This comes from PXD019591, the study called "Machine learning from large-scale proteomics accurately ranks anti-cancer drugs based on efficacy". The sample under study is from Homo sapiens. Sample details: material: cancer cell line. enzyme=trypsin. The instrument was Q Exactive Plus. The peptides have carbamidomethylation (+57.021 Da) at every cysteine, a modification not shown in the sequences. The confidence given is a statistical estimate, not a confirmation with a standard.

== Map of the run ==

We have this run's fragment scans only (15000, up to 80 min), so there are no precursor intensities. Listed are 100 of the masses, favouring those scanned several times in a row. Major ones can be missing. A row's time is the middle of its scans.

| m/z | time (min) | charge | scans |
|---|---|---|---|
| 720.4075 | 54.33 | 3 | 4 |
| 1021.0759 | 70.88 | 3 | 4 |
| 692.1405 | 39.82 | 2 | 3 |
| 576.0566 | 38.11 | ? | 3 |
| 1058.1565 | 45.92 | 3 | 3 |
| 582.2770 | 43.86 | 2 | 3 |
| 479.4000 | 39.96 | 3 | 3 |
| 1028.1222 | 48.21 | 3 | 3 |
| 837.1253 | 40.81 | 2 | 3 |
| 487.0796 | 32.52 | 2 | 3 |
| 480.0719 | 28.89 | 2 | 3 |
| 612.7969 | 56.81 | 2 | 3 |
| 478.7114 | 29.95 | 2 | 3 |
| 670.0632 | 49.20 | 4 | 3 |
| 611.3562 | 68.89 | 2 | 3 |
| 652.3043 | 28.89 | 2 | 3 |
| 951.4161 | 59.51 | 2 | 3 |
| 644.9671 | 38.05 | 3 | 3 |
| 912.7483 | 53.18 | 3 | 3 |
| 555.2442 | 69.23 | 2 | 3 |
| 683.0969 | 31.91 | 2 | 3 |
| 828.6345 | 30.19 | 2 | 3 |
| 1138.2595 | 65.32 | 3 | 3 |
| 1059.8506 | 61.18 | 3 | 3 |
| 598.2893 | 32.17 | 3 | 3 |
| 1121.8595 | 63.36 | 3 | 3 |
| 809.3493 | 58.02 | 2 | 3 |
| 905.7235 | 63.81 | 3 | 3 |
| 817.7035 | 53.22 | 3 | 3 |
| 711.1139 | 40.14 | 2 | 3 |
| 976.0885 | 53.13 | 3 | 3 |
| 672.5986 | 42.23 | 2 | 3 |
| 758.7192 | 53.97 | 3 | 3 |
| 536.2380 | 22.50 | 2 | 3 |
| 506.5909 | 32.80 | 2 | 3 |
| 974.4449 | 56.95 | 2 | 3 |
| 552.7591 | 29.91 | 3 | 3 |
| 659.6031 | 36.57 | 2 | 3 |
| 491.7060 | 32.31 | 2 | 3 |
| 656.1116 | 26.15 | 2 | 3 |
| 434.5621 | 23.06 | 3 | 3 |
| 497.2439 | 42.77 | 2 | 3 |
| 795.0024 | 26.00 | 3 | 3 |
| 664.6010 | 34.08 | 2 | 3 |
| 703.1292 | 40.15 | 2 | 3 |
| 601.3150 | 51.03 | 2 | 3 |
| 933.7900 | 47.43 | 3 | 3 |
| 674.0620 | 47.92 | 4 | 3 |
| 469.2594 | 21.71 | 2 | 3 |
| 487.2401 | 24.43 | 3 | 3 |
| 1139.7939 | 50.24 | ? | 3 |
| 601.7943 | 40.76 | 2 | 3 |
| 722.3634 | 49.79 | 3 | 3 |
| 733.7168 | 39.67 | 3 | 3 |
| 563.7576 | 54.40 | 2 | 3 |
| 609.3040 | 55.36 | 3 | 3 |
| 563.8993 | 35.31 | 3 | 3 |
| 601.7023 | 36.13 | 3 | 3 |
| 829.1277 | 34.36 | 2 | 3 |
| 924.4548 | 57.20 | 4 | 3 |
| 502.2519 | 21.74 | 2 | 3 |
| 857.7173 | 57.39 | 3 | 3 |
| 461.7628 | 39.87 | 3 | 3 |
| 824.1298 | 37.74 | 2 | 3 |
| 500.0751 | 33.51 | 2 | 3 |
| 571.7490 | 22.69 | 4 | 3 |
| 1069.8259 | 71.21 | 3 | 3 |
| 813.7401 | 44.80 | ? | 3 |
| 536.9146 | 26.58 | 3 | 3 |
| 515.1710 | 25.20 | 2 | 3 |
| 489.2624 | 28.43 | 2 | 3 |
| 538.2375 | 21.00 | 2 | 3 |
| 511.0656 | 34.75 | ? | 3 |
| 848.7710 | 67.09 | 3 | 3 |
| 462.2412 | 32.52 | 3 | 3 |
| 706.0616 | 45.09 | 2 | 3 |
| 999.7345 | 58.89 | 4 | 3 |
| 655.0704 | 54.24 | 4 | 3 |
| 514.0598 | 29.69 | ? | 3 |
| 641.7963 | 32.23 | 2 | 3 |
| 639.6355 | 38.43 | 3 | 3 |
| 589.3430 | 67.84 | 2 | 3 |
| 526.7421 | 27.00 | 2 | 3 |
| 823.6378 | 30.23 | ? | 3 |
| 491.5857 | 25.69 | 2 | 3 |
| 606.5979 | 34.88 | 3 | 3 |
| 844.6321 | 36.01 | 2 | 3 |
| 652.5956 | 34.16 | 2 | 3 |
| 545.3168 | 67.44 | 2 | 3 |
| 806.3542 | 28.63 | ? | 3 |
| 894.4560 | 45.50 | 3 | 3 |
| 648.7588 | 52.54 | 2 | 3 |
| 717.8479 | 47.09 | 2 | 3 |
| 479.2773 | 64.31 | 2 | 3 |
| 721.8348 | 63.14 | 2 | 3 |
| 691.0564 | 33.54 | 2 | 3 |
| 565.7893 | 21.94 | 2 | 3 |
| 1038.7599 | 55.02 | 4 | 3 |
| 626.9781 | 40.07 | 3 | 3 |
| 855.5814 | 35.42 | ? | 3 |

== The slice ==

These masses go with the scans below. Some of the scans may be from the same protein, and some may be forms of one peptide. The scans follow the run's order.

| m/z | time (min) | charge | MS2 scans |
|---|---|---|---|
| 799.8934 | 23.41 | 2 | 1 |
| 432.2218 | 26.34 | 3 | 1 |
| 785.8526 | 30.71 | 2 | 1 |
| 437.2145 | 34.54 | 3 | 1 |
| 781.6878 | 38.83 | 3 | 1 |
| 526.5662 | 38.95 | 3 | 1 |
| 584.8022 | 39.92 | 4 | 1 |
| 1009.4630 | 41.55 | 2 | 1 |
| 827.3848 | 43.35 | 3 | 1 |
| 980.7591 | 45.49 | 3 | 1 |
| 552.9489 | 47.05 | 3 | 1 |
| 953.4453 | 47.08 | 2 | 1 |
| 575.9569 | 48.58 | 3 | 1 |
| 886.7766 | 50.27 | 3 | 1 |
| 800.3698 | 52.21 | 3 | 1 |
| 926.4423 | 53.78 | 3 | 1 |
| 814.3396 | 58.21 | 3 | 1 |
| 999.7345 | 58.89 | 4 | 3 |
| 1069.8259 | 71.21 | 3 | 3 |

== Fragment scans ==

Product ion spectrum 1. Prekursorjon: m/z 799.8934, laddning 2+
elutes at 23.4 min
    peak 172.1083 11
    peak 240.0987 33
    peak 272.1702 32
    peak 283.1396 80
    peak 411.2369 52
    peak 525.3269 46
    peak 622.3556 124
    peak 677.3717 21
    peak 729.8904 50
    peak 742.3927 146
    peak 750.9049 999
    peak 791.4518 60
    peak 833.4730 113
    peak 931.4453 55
Matched peaks:
272.1702	y2 +PR
525.3269	y4 +PR
931.4453	y8
833.4730	y8-H3PO4
622.3556	y12-H3PO4(2+)
240.0987	b2-H2O
750.9049	prec-H3PO4(2+)
283.1396	QPG internal
411.2369	PGQK internal
Interpretation: (ac)-SQPGQKPAAS(ph)PRPR
Posterior probability: 90%
Protein: Isoform 5 of Calpastatin (CAST, P20810-5)

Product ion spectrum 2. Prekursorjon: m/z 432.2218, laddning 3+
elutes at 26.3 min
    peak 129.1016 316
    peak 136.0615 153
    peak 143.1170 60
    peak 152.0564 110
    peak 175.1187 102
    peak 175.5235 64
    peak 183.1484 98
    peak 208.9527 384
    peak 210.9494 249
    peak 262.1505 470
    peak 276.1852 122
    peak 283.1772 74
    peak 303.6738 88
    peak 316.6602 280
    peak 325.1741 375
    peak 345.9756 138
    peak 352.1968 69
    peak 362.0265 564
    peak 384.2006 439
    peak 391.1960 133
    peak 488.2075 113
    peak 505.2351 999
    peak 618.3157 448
Matched peaks: none made
Interpretation: no peptide assigned

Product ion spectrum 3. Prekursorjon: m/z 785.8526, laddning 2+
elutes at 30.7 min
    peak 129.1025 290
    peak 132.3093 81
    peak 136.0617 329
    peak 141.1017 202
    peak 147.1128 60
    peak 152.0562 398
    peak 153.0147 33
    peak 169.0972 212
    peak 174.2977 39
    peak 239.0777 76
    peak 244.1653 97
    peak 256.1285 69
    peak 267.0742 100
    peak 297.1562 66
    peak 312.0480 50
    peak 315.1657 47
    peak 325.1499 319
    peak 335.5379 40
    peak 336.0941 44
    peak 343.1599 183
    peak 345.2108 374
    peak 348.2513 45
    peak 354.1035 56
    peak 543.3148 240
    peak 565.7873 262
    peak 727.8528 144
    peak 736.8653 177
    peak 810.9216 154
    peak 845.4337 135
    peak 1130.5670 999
Matched peaks:
147.1128	y1 +K
345.2108	y3 +PT
543.3148	y5 +PT
845.4337	y8 +SNT
1130.5670	y11 +PTS
565.7873	y11(2+)
267.0742	b2 +S(ph)V
354.1035	b3 +S
129.1025	y1-H2O
169.0972	b2-H3PO4
256.1285	b3-H3PO4
336.0941	b3-H2O
343.1599	b4-H3PO4
239.0777	a2
736.8653	prec-H3PO4(2+)
Interpretation: S(ph)VSSPTSSNTPTPTK
Posterior probability: 98%
Protein: Cytospin-B (SPECC1, Q5M775)

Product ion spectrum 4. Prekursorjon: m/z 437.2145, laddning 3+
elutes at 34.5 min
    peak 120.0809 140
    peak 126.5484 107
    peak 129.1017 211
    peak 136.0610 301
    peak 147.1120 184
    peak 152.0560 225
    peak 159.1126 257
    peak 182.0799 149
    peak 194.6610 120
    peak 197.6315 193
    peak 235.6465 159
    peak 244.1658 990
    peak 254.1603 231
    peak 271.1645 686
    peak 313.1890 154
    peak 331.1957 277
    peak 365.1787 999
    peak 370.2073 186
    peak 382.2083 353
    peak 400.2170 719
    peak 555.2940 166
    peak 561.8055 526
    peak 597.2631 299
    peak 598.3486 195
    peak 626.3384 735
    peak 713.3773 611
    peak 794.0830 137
Matched peaks:
147.1120	y1 +K
244.1658	y2 +P
597.2631	y5 +VSS(ph)
626.3384	b6
713.3773	b7 +S
129.1017	y1-H2O
313.1890	y3-H3PO4
400.2170	y4-H3PO4
598.3486	a6
254.1603	PR internal
120.0809	immonium F
Interpretation: APRPFGSVSS(ph)PK
Posterior probability: 55%
Lower-ranked matches: APRPFGSVS(ph)SPK - 45%
Localization is not certain.
Protein: PDZ and LIM domain protein 5 (PDLIM5, Q96HC4)

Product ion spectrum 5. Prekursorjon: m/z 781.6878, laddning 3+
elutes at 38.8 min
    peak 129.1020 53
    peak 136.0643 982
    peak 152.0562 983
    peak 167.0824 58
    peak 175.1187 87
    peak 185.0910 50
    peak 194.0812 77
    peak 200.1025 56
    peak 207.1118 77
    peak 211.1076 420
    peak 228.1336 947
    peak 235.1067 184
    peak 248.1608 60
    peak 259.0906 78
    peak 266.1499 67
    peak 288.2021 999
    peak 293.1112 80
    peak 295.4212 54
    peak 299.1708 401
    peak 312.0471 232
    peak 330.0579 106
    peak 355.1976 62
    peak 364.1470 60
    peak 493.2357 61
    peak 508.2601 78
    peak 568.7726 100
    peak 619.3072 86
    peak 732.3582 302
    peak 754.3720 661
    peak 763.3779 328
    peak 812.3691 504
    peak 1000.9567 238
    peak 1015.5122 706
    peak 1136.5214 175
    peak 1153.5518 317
Matched peaks:
175.1187	y1 +R
288.2021	y2 +L
619.3072	y5 +ESD
1015.5122	y9
508.2601	y9(2+)
812.3691	y15(2+)
228.1336	b2 +VQ
299.1708	b3 +A
763.3779	y15-H3PO4(2+)
211.1076	b2-NH3
167.0824	PS-H2O internal
185.0910	PS internal
200.1025	QA internal
207.1118	AY-CO internal
235.1067	AY internal
259.0906	EE internal
293.1112	YE internal
355.1976	PSVA internal
364.1470	AYE internal
Interpretation: VQAYEEPSVASS(ph)PNGKESDLR
Posterior probability: 65%
Lower-ranked matches: VQAYEEPSVAS(ph)SPNGKESDLR - 15%; VQAYEEPS(ph)VASSPNGKESDLR - 5%
Localization is not certain.
Protein: Ribonucleases P/MRP protein subunit POP1 (POP1, Q99575)

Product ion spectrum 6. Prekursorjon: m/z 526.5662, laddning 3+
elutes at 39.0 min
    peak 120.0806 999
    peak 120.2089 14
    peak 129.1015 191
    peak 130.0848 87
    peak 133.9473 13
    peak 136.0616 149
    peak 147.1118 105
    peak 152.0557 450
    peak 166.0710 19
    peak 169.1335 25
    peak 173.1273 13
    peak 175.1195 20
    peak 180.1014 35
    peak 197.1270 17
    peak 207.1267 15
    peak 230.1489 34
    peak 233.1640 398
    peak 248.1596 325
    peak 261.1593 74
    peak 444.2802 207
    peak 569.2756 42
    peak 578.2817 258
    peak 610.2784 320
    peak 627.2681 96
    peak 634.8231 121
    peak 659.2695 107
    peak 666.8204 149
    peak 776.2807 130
Matched peaks:
147.1118	y1 +K
248.1596	y2 +T
444.2802	y4 +PV
659.2695	y10(2+)
261.1593	b2 +FL
129.1015	y1-H2O
130.0848	y1-NH3
230.1489	y2-H2O
610.2784	y10-H3PO4(2+)
627.2681	y10-CH4SO(2+)
666.8204	y11-H3PO4(2+)
233.1640	a2
169.1335	PV-CO internal
197.1270	PV internal
120.0806	immonium F
Interpretation: FLM(ox)ECRNS(ph)PVTK
Posterior probability: 90%
Protein: Eukaryotic translation initiation factor 4E-binding protein 1 (EIF4EBP1, Q13541)

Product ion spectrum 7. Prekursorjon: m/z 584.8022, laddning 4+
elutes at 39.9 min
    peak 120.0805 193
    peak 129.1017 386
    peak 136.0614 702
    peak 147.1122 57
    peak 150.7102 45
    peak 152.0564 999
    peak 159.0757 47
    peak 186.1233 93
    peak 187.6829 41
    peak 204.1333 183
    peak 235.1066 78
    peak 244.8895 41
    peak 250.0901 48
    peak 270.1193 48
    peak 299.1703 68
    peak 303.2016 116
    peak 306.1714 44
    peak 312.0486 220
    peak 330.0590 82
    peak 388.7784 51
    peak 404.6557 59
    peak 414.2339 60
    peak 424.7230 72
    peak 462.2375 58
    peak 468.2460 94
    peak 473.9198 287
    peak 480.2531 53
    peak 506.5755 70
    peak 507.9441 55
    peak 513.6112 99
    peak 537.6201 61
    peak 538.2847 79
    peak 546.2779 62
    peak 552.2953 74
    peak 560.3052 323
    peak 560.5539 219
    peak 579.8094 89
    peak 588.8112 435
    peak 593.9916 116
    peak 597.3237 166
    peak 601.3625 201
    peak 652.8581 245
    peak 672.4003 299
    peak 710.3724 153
Matched peaks:
147.1122	y1 +K
204.1333	y2 +G
303.2016	y3 +V
601.3625	y6 +GIQ
672.4003	y7 +A
560.3052	y11(2+)
306.1714	b5(2+)
506.5755	b14(3+)
129.1017	y1-H2O
186.1233	y2-H2O
414.2339	y4-NH3
424.7230	b8-H3PO4(2+)
588.8112	b12-H3PO4(2+)
652.8581	b13-H3PO4(2+)
710.3724	b14-H3PO4(2+)
299.1703	GIQ internal
120.0805	immonium F
Interpretation: NSRPRPAS(ph)LGTGKDFAGIQVGK
Posterior probability: 80%
Lower-ranked matches: NS(ph)RPRPASLGTGKDFAGIQVGK - 15%
Localization is not certain.
Protein: Specifically androgen-regulated gene protein (SARG, Q9BW04)

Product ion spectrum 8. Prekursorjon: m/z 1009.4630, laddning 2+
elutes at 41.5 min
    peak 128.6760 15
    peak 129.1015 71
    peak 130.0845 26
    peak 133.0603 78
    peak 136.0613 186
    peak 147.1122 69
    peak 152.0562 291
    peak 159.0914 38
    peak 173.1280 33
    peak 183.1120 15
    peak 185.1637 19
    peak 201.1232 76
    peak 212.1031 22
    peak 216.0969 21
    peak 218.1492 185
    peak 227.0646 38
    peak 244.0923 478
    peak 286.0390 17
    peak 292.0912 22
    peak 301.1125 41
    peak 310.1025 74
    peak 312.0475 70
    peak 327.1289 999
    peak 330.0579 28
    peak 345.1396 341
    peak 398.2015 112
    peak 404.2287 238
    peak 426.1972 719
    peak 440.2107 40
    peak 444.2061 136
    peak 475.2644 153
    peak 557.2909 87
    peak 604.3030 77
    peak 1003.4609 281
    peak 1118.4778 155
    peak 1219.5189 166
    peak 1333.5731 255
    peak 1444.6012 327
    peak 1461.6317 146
Matched peaks:
147.1122	y1 +K
218.1492	y2 +A
404.2287	y3 +W
475.2644	y4 +A
604.3030	y5 +E
1003.4609	y9
1118.4778	y10 +D
1219.5189	y11 +T
1333.5731	y12 +N
1461.6317	y13 +Q
244.0923	b2 +DQ
345.1396	b3 +T
444.2061	b4 +V
557.2909	b5 +I
129.1015	y1-H2O
130.0845	y1-NH3
201.1232	y2-NH3
1444.6012	y13-NH3
227.0646	b2-NH3
327.1289	b3-H2O
426.1972	b4-H2O
216.0969	a2
159.0914	immonium W
Interpretation: DQTVIQNTDGNNNEAWAK
Posterior probability: 99%
Protein: Serotransferrin (TF, Q29443, Bos taurus), a common contaminant

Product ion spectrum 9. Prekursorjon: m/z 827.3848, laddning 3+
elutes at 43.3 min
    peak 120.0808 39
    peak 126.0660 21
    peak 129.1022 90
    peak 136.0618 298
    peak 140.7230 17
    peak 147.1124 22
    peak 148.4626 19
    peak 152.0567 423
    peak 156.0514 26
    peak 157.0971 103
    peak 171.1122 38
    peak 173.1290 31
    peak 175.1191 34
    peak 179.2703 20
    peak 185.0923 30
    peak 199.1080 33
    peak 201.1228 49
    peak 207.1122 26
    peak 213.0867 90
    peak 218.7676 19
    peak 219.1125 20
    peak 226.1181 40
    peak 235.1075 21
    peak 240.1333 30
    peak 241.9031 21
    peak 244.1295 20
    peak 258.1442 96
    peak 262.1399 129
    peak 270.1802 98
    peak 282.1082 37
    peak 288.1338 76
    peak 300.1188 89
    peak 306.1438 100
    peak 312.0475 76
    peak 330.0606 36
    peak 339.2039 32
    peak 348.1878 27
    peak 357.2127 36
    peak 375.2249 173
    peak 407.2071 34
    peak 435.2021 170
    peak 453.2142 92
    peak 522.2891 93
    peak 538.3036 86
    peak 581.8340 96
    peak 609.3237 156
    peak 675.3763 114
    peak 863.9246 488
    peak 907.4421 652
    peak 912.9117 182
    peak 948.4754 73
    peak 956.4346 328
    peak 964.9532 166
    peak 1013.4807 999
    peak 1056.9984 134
Matched peaks:
175.1191	y1 +R
675.3763	y7
948.4754	y10 +GSE
912.9117	y18(2+)
956.4346	y19(2+) +S
157.0971	b2 +VG
270.1802	b3 +L
357.2127	b4 +S
863.9246	y18-H3PO4(2+)
907.4421	y19-H3PO4(2+)
964.9532	y20-H3PO4(2+)
1013.4807	y21-H3PO4(2+)
1056.9984	y22-H3PO4(2+)
339.2039	b4-H2O
129.1022	a2
171.1122	GL internal
173.1290	LS-CO internal
185.0923	SP internal
201.1228	LS internal
213.0867	PD internal
226.1181	PAG internal
240.1333	GLS-H2O internal
244.1295	VGS internal
258.1442	GLS internal
282.1082	SPD-H2O internal
300.1188	SPD internal
Interpretation: VGLSPDSPAGDRNS(ph)VGSEGSVGSIR
Posterior probability: 85%
Lower-ranked matches: another sequence or form - 15%
Protein: Caskin-2 (CASKIN2, Q8WXE0)

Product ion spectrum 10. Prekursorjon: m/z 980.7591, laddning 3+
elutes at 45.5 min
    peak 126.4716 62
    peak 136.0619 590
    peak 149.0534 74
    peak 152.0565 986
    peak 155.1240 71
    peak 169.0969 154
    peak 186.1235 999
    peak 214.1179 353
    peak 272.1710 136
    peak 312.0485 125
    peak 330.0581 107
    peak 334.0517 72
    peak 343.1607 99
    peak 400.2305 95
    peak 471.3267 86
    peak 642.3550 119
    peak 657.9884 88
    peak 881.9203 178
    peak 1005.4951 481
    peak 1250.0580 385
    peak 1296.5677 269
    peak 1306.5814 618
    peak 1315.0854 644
Matched peaks:
272.1710	y2 +PR
400.2305	y3 +Q
642.3550	y5 +LE
1005.4951	y8 +FSE
214.1179	b2 +NV
343.1607	b3 +E
881.9203	y15-H3PO4(2+)
1315.0854	y23-H3PO4(2+)
186.1235	a2
Interpretation: NVESTNSNAYTQRSS(ph)TDFSELEQPR
Posterior probability: 30%
Lower-ranked matches: NVESTNSNAYTQRS(ph)STDFSELEQPR - 25%; NVESTNSNAYT(ph)QRSSTDFSELEQPR - 15%; NVESTNSNAYTQRSST(ph)DFSELEQPR - 10%; another sequence or form - 20%
Localization is not certain.
Protein: Leucine zipper protein 1 (LUZP1, Q86V48)

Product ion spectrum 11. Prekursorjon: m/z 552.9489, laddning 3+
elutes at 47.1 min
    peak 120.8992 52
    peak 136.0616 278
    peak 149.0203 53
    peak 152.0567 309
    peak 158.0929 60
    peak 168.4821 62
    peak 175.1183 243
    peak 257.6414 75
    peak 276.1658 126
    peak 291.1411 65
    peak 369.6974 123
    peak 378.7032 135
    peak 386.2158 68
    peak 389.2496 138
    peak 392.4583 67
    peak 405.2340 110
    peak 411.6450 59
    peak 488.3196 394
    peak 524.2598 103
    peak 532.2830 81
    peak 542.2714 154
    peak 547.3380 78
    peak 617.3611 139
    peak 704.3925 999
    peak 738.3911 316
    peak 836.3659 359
Matched peaks:
175.1183	y1 +R
276.1658	y2 +T
389.2496	y3 +L
488.3196	y4 +V
617.3611	y5 +E
704.3925	y6 +S
386.2158	b3 +RTQ
158.0929	y1-NH3
542.2714	b5-H3PO4
836.3659	b7-H2O
378.7032	b7-H3PO4(2+)
Interpretation: RTQSS(ph)LTVSEVLTR
Posterior probability: 45%
Lower-ranked matches: RTQS(ph)SLTVSEVLTR - 45%
Localization is not certain.
Protein: Leucine zipper protein 1 (LUZP1, Q86V48)

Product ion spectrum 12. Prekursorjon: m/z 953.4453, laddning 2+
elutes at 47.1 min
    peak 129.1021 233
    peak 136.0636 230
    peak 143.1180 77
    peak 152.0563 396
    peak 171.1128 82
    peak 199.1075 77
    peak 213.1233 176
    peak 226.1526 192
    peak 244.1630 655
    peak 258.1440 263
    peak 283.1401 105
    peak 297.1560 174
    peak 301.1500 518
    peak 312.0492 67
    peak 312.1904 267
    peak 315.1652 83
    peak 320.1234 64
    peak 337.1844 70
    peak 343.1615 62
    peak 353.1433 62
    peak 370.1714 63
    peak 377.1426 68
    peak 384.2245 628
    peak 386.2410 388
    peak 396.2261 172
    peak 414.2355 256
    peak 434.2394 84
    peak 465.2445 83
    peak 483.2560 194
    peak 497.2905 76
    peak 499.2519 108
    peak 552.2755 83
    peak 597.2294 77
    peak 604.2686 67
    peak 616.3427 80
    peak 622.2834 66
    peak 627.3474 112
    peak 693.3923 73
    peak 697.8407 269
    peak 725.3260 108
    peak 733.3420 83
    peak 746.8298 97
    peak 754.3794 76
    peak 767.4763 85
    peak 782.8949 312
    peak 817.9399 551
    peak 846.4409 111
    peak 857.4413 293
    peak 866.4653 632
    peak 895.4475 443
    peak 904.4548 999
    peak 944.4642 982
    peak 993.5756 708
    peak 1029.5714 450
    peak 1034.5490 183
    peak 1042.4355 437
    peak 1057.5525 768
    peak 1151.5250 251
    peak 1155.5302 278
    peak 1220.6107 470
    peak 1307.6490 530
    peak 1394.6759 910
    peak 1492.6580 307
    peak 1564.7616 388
Matched peaks:
244.1630	y2 +PK
597.2294	y5 +DAS(ph)
725.3260	y6 +K
1042.4355	y9 +STE
1155.5302	y10 +L
1492.6580	y13 +SSY
746.8298	y13(2+)
301.1500	b4
414.2355	b5 +L
129.1021	y1-H2O
384.2245	y4-H3PO4
499.2519	y5-H3PO4
627.3474	y6-H3PO4
857.4413	y8-H3PO4
944.4642	y9-H3PO4
1057.5525	y10-H3PO4
1220.6107	y11-H3PO4
1307.6490	y12-H3PO4
1394.6759	y13-H3PO4
697.8407	y13-H3PO4(2+)
754.3794	y14-H3PO4(2+)
782.8949	y15-H3PO4(2+)
283.1401	b4-H2O
396.2261	b5-H2O
483.2560	b6-H2O
733.3420	b8-H2O
846.4409	b9-H2O
1564.7616	b16-H3PO4
386.2410	a5
904.4548	prec-H3PO4(2+)
143.1180	GL-CO internal
171.1128	GL internal
258.1440	EK internal
315.1652	KDA internal
Interpretation: SGVGLSSYLSTEKDAS(ph)PK
Posterior probability: 99%
Protein: Specifically androgen-regulated gene protein (SARG, Q9BW04)

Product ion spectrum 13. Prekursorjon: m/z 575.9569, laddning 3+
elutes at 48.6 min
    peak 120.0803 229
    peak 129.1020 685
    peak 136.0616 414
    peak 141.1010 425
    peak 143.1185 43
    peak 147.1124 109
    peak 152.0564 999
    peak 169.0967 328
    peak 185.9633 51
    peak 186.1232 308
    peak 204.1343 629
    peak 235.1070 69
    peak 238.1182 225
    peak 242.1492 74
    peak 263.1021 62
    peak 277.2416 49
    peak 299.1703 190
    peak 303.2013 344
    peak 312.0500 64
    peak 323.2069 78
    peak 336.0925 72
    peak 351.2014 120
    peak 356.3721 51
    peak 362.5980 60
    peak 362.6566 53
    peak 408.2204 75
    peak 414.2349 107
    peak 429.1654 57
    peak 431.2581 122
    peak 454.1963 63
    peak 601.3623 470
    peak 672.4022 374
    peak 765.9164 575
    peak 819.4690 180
Matched peaks:
147.1124	y1 +K
204.1343	y2 +G
303.2013	y3 +V
431.2581	y4 +Q
601.3623	y6 +GI
672.4022	y7 +A
819.4690	y8 +F
169.0967	b2 +PA
336.0925	b3 +S(ph)
454.1963	b9(2+)
129.1020	y1-H2O
186.1232	y2-H2O
414.2349	y4-NH3
765.9164	y16-H3PO4(2+)
238.1182	b3-H3PO4
351.2014	b4-H3PO4
408.2204	b5-H3PO4
141.1010	a2
235.1070	DF-CO internal
242.1492	IQ internal
263.1021	DF internal
299.1703	GIQ internal
120.0803	immonium F
Interpretation: PAS(ph)LGTGKDFAGIQVGK
Posterior probability: 95%
Protein: Specifically androgen-regulated gene protein (SARG, Q9BW04)

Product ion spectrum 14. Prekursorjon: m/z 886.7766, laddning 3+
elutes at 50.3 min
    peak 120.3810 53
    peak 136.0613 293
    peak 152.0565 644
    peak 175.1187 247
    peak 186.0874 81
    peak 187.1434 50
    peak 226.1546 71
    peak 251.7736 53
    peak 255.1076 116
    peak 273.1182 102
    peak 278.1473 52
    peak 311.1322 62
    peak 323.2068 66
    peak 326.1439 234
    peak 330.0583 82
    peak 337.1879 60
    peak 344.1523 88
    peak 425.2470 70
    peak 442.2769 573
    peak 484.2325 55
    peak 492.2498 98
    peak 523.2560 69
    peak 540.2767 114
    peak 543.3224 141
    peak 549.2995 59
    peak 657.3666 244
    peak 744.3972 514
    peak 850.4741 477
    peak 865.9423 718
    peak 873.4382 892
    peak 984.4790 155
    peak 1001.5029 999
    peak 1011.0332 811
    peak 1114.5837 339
Matched peaks:
175.1187	y1 +R
442.2769	y4 +PGL
543.3224	y5 +T
657.3666	y6 +N
744.3972	y7 +S
873.4382	y8 +E
1001.5029	y9 +Q
1114.5837	y10 +L
1011.0332	y19(2+)
186.0874	b2 +AN
273.1182	b3 +S
344.1523	b4 +A
425.2470	y4-NH3
984.4790	y9-NH3
492.2498	y9-H2O(2+)
255.1076	b3-H2O
326.1439	b4-H2O
540.2767	b6-H3PO4
226.1546	PK internal
323.2068	PPK internal
549.2995	PPKPE internal
Interpretation: ANSALT(ph)PPKPESGLTLQESNTPGLR
Posterior probability: 95%
Protein: Specifically androgen-regulated gene protein (SARG, Q9BW04)

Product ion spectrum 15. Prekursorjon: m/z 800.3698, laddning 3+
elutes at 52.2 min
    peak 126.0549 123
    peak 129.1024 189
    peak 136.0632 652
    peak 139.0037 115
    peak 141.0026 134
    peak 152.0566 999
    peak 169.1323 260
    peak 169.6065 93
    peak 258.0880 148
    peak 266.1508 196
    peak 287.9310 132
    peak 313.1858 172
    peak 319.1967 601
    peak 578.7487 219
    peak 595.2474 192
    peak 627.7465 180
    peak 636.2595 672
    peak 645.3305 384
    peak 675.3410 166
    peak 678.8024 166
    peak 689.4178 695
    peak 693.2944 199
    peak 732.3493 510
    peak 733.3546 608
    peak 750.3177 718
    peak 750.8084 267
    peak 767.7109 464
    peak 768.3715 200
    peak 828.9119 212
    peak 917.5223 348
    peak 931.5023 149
Matched peaks:
319.1967	y3 +TAK
689.4178	y7
917.5223	y9 +DI
645.3305	b6
129.1024	y1-H2O
578.7487	b11-H3PO4(2+)
636.2595	b12-H3PO4(2+)
750.3177	b14-H3PO4(2+)
767.7109	prec-H3PO4(3+)
Interpretation: SSGREKPDS(ph)DDDLDIASLVTAK
Posterior probability: 85%
Lower-ranked matches: another sequence or form - 15%
Protein: Leucine zipper protein 1 (LUZP1, Q86V48)

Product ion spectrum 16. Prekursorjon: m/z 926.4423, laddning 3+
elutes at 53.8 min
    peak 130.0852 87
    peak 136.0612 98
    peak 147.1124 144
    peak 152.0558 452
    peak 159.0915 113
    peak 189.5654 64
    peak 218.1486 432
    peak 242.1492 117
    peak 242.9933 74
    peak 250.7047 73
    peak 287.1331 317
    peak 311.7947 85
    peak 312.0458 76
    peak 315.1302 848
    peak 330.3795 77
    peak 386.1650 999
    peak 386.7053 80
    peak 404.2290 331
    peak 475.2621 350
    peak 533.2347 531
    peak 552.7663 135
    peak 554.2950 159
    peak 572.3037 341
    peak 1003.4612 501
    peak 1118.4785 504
Matched peaks:
147.1124	y1 +K
218.1486	y2 +A
404.2290	y3 +W
475.2621	y4 +A
1003.4612	y9
1118.4785	y10 +D
315.1302	b3 +(carb)-GDV
386.1650	b4 +A
533.2347	b5 +F
552.7663	b10(2+)
130.0852	y1-NH3
287.1331	a3
242.1492	IQ internal
159.0915	immonium W
Interpretation: (carb)-GDVAFVKDQTVIQNTDGNNNEAWAK
Posterior probability: 40%
Lower-ranked matches: another sequence or form - 60%
Protein: Serotransferrin (TF, Q29443, Bos taurus), a common contaminant, if the peptide is right

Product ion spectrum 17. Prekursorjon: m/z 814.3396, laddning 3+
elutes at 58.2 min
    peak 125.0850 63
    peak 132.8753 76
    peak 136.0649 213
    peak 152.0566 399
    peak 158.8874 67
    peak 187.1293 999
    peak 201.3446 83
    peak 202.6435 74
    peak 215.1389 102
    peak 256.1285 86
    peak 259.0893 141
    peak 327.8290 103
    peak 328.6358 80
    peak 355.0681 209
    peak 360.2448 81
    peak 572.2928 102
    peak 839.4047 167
Matched peaks:
215.1389	b2 +TL
572.2928	b5 +EEV
256.1285	y3-H3PO4
839.4047	y9-H3PO4
Interpretation: TLEEVVMAEEEDEGTDRPGS(ph)PA
Posterior probability: 60%
Lower-ranked matches: another sequence or form - 40%
Protein: SAC3 domain-containing protein 1 (SAC3D1, A6NKF1), if the peptide is right

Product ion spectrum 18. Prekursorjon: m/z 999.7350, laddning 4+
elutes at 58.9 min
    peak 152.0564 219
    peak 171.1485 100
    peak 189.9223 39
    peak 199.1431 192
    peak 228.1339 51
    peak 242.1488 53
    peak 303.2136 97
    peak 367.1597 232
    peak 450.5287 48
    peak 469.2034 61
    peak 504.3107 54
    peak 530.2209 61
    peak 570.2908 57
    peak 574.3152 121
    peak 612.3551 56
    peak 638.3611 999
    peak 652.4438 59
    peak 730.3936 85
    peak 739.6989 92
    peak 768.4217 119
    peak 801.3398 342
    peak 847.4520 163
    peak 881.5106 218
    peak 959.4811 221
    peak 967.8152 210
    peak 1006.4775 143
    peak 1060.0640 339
Matched peaks:
303.2136	y2 +RK
638.3611	y11(2+)
739.6989	y20(3+)
199.1431	b2 +VV
768.4217	b8
881.5106	b9 +L
730.3936	y13-H3PO4(2+)
847.4520	y15-H3PO4(2+)
1060.0640	y20-H3PO4(2+)
171.1485	a2
228.1339	VQ internal
242.1488	QL internal
367.1597	PPGD internal
530.2209	PPGDY internal
Interpretation: VVLGDGVQLPPGDYSTT(ph)PGGTLFSTT(ph)PGGTRIIYDRK
Posterior probability: 15%
Lower-ranked matches: VVLGDGVQLPPGDYSTT(ph)PGGTLFS(ph)TTPGGTRIIYDRK - 10%; VVLGDGVQLPPGDYS(ph)TTPGGTLFSTT(ph)PGGTRIIYDRK - 5%; VVLGDGVQLPPGDY(ph)STTPGGTLFSTT(ph)PGGTRIIYDRK - 5%; another sequence or form - 65%
Localization is not certain.
Protein: Eukaryotic translation initiation factor 4E-binding protein 1 (EIF4EBP1, Q13541), if the peptide is right

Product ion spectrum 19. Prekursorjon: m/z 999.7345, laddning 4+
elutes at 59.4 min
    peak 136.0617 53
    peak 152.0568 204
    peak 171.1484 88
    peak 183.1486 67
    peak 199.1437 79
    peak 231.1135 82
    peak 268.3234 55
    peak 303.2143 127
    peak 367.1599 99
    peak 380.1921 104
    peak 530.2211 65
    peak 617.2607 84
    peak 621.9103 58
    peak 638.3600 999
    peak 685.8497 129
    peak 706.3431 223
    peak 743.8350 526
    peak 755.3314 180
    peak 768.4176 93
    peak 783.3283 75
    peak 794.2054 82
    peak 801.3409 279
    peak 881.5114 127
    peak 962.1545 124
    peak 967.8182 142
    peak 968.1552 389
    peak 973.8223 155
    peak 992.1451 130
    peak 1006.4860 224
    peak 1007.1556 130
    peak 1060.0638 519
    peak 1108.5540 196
Matched peaks:
303.2143	y2 +RK
638.3600	y11(2+)
199.1437	b2 +VV
768.4176	b8
881.5114	b9 +L
1060.0638	y20-H3PO4(2+)
171.1484	a2
367.1599	PPGD internal
530.2211	PPGDY internal
Interpretation: VVLGDGVQLPPGDYSTT(ph)PGGTLFSTT(ph)PGGTRIIYDRK
Posterior probability: 15%
Lower-ranked matches: VVLGDGVQLPPGDYS(ph)TTPGGTLFSTT(ph)PGGTRIIYDRK - 10%; VVLGDGVQLPPGDYSTT(ph)PGGTLFS(ph)TTPGGTRIIYDRK - 5%; another sequence or form - 70%
Localization is not certain.
Protein: Eukaryotic translation initiation factor 4E-binding protein 1 (EIF4EBP1, Q13541), if the peptide is right

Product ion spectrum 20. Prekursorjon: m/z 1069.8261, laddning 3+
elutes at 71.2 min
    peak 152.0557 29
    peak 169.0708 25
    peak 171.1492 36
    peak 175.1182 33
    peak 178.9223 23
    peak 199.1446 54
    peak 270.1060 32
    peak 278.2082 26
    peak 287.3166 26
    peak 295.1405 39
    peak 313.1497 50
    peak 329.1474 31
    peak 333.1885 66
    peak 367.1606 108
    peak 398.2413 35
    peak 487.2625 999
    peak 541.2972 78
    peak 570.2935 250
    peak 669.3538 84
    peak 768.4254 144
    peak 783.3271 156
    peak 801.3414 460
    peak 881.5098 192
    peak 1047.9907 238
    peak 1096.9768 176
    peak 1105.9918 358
Matched peaks:
175.1182	y1 +R
333.1885	y3 +GT
487.2625	y5 +PG
199.1446	b2 +VV
541.2972	b6
768.4254	b8 +VQ
881.5098	b9 +L
171.1492	a2
270.1060	PGD internal
313.1497	PGGT internal
329.1474	GDGV internal
367.1606	PPGD internal
398.2413	GVQL internal
Interpretation: VVLGDGVQLPPGDYSTT(ph)PGGTLFSTT(ph)PGGTR
Posterior probability: 40%
Lower-ranked matches: VVLGDGVQLPPGDYST(ph)TPGGTLFSTT(ph)PGGTR - 10%; VVLGDGVQLPPGDYS(ph)TTPGGTLFSTT(ph)PGGTR - 10%; VVLGDGVQLPPGDYSTTPGGT(ph)LFSTT(ph)PGGTR - 5%; another sequence or form - 35%
Localization is not certain.
Protein: Eukaryotic translation initiation factor 4E-binding protein 1 (EIF4EBP1, Q13541), if the peptide is right

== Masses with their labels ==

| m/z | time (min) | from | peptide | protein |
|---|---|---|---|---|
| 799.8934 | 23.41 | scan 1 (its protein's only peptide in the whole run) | (ac)-SQPGQKPAAS(ph)PRPR | CAST (rests on one peptide) |
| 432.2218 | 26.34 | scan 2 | unlabelled | - |
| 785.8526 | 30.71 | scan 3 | S(ph)VSSPTSSNTPTPTK | SPECC1 |
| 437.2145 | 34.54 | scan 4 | APRPFGSVSS(ph)PK (site uncertain) | PDLIM5 |
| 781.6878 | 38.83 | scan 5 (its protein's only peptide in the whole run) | VQAYEEPSVASS(ph)PNGKESDLR (site uncertain) | POP1 (rests on one peptide) |
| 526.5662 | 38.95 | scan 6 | FLM(ox)ECRNS(ph)PVTK | EIF4EBP1 |
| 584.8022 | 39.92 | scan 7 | NSRPRPAS(ph)LGTGKDFAGIQVGK (site uncertain) | SARG |
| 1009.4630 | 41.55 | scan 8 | DQTVIQNTDGNNNEAWAK | TF of Bos taurus, a contaminant |
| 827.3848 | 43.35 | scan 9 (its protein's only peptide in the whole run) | VGLSPDSPAGDRNS(ph)VGSEGSVGSIR | CASKIN2 (rests on one peptide) |
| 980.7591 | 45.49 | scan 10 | NVESTNSNAYTQRSS(ph)TDFSELEQPR (site uncertain) | LUZP1 |
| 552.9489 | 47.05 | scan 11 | RTQSS(ph)LTVSEVLTR (site uncertain) | LUZP1 |
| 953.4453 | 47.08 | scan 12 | SGVGLSSYLSTEKDAS(ph)PK | SARG |
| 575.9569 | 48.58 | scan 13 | PAS(ph)LGTGKDFAGIQVGK | SARG |
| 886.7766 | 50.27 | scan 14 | ANSALT(ph)PPKPESGLTLQESNTPGLR | SARG |
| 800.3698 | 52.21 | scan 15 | SSGREKPDS(ph)DDDLDIASLVTAK | LUZP1 |
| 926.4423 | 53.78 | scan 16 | (carb)-GDVAFVKDQTVIQNTDGNNNEAWAK (only a guess) | TF of Bos taurus, a contaminant, if the peptide is right |
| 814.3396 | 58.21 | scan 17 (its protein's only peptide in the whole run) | TLEEVVMAEEEDEGTDRPGS(ph)PA (uncertain) | SAC3D1, if the peptide is right (rests on one peptide) |
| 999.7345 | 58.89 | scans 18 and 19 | VVLGDGVQLPPGDYSTT(ph)PGGTLFSTT(ph)PGGTRIIYDRK (only a guess) | EIF4EBP1, if the peptide is right |
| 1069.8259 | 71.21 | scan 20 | VVLGDGVQLPPGDYSTT(ph)PGGTLFSTT(ph)PGGTR (only a guess) | EIF4EBP1, if the peptide is right |

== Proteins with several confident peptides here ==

- Scans 7, 12, 13 and 14: 4 peptides of Specifically androgen-regulated gene protein (SARG, Q9BW04). These scans cover residues 451-475, 487-504 and 525-546 of its 601 residues.
- Scans 10, 11 and 15: 3 peptides of Leucine zipper protein 1 (LUZP1, Q86V48). These scans cover residues 651-672, 943-967 and 992-1005 of its 1076 residues.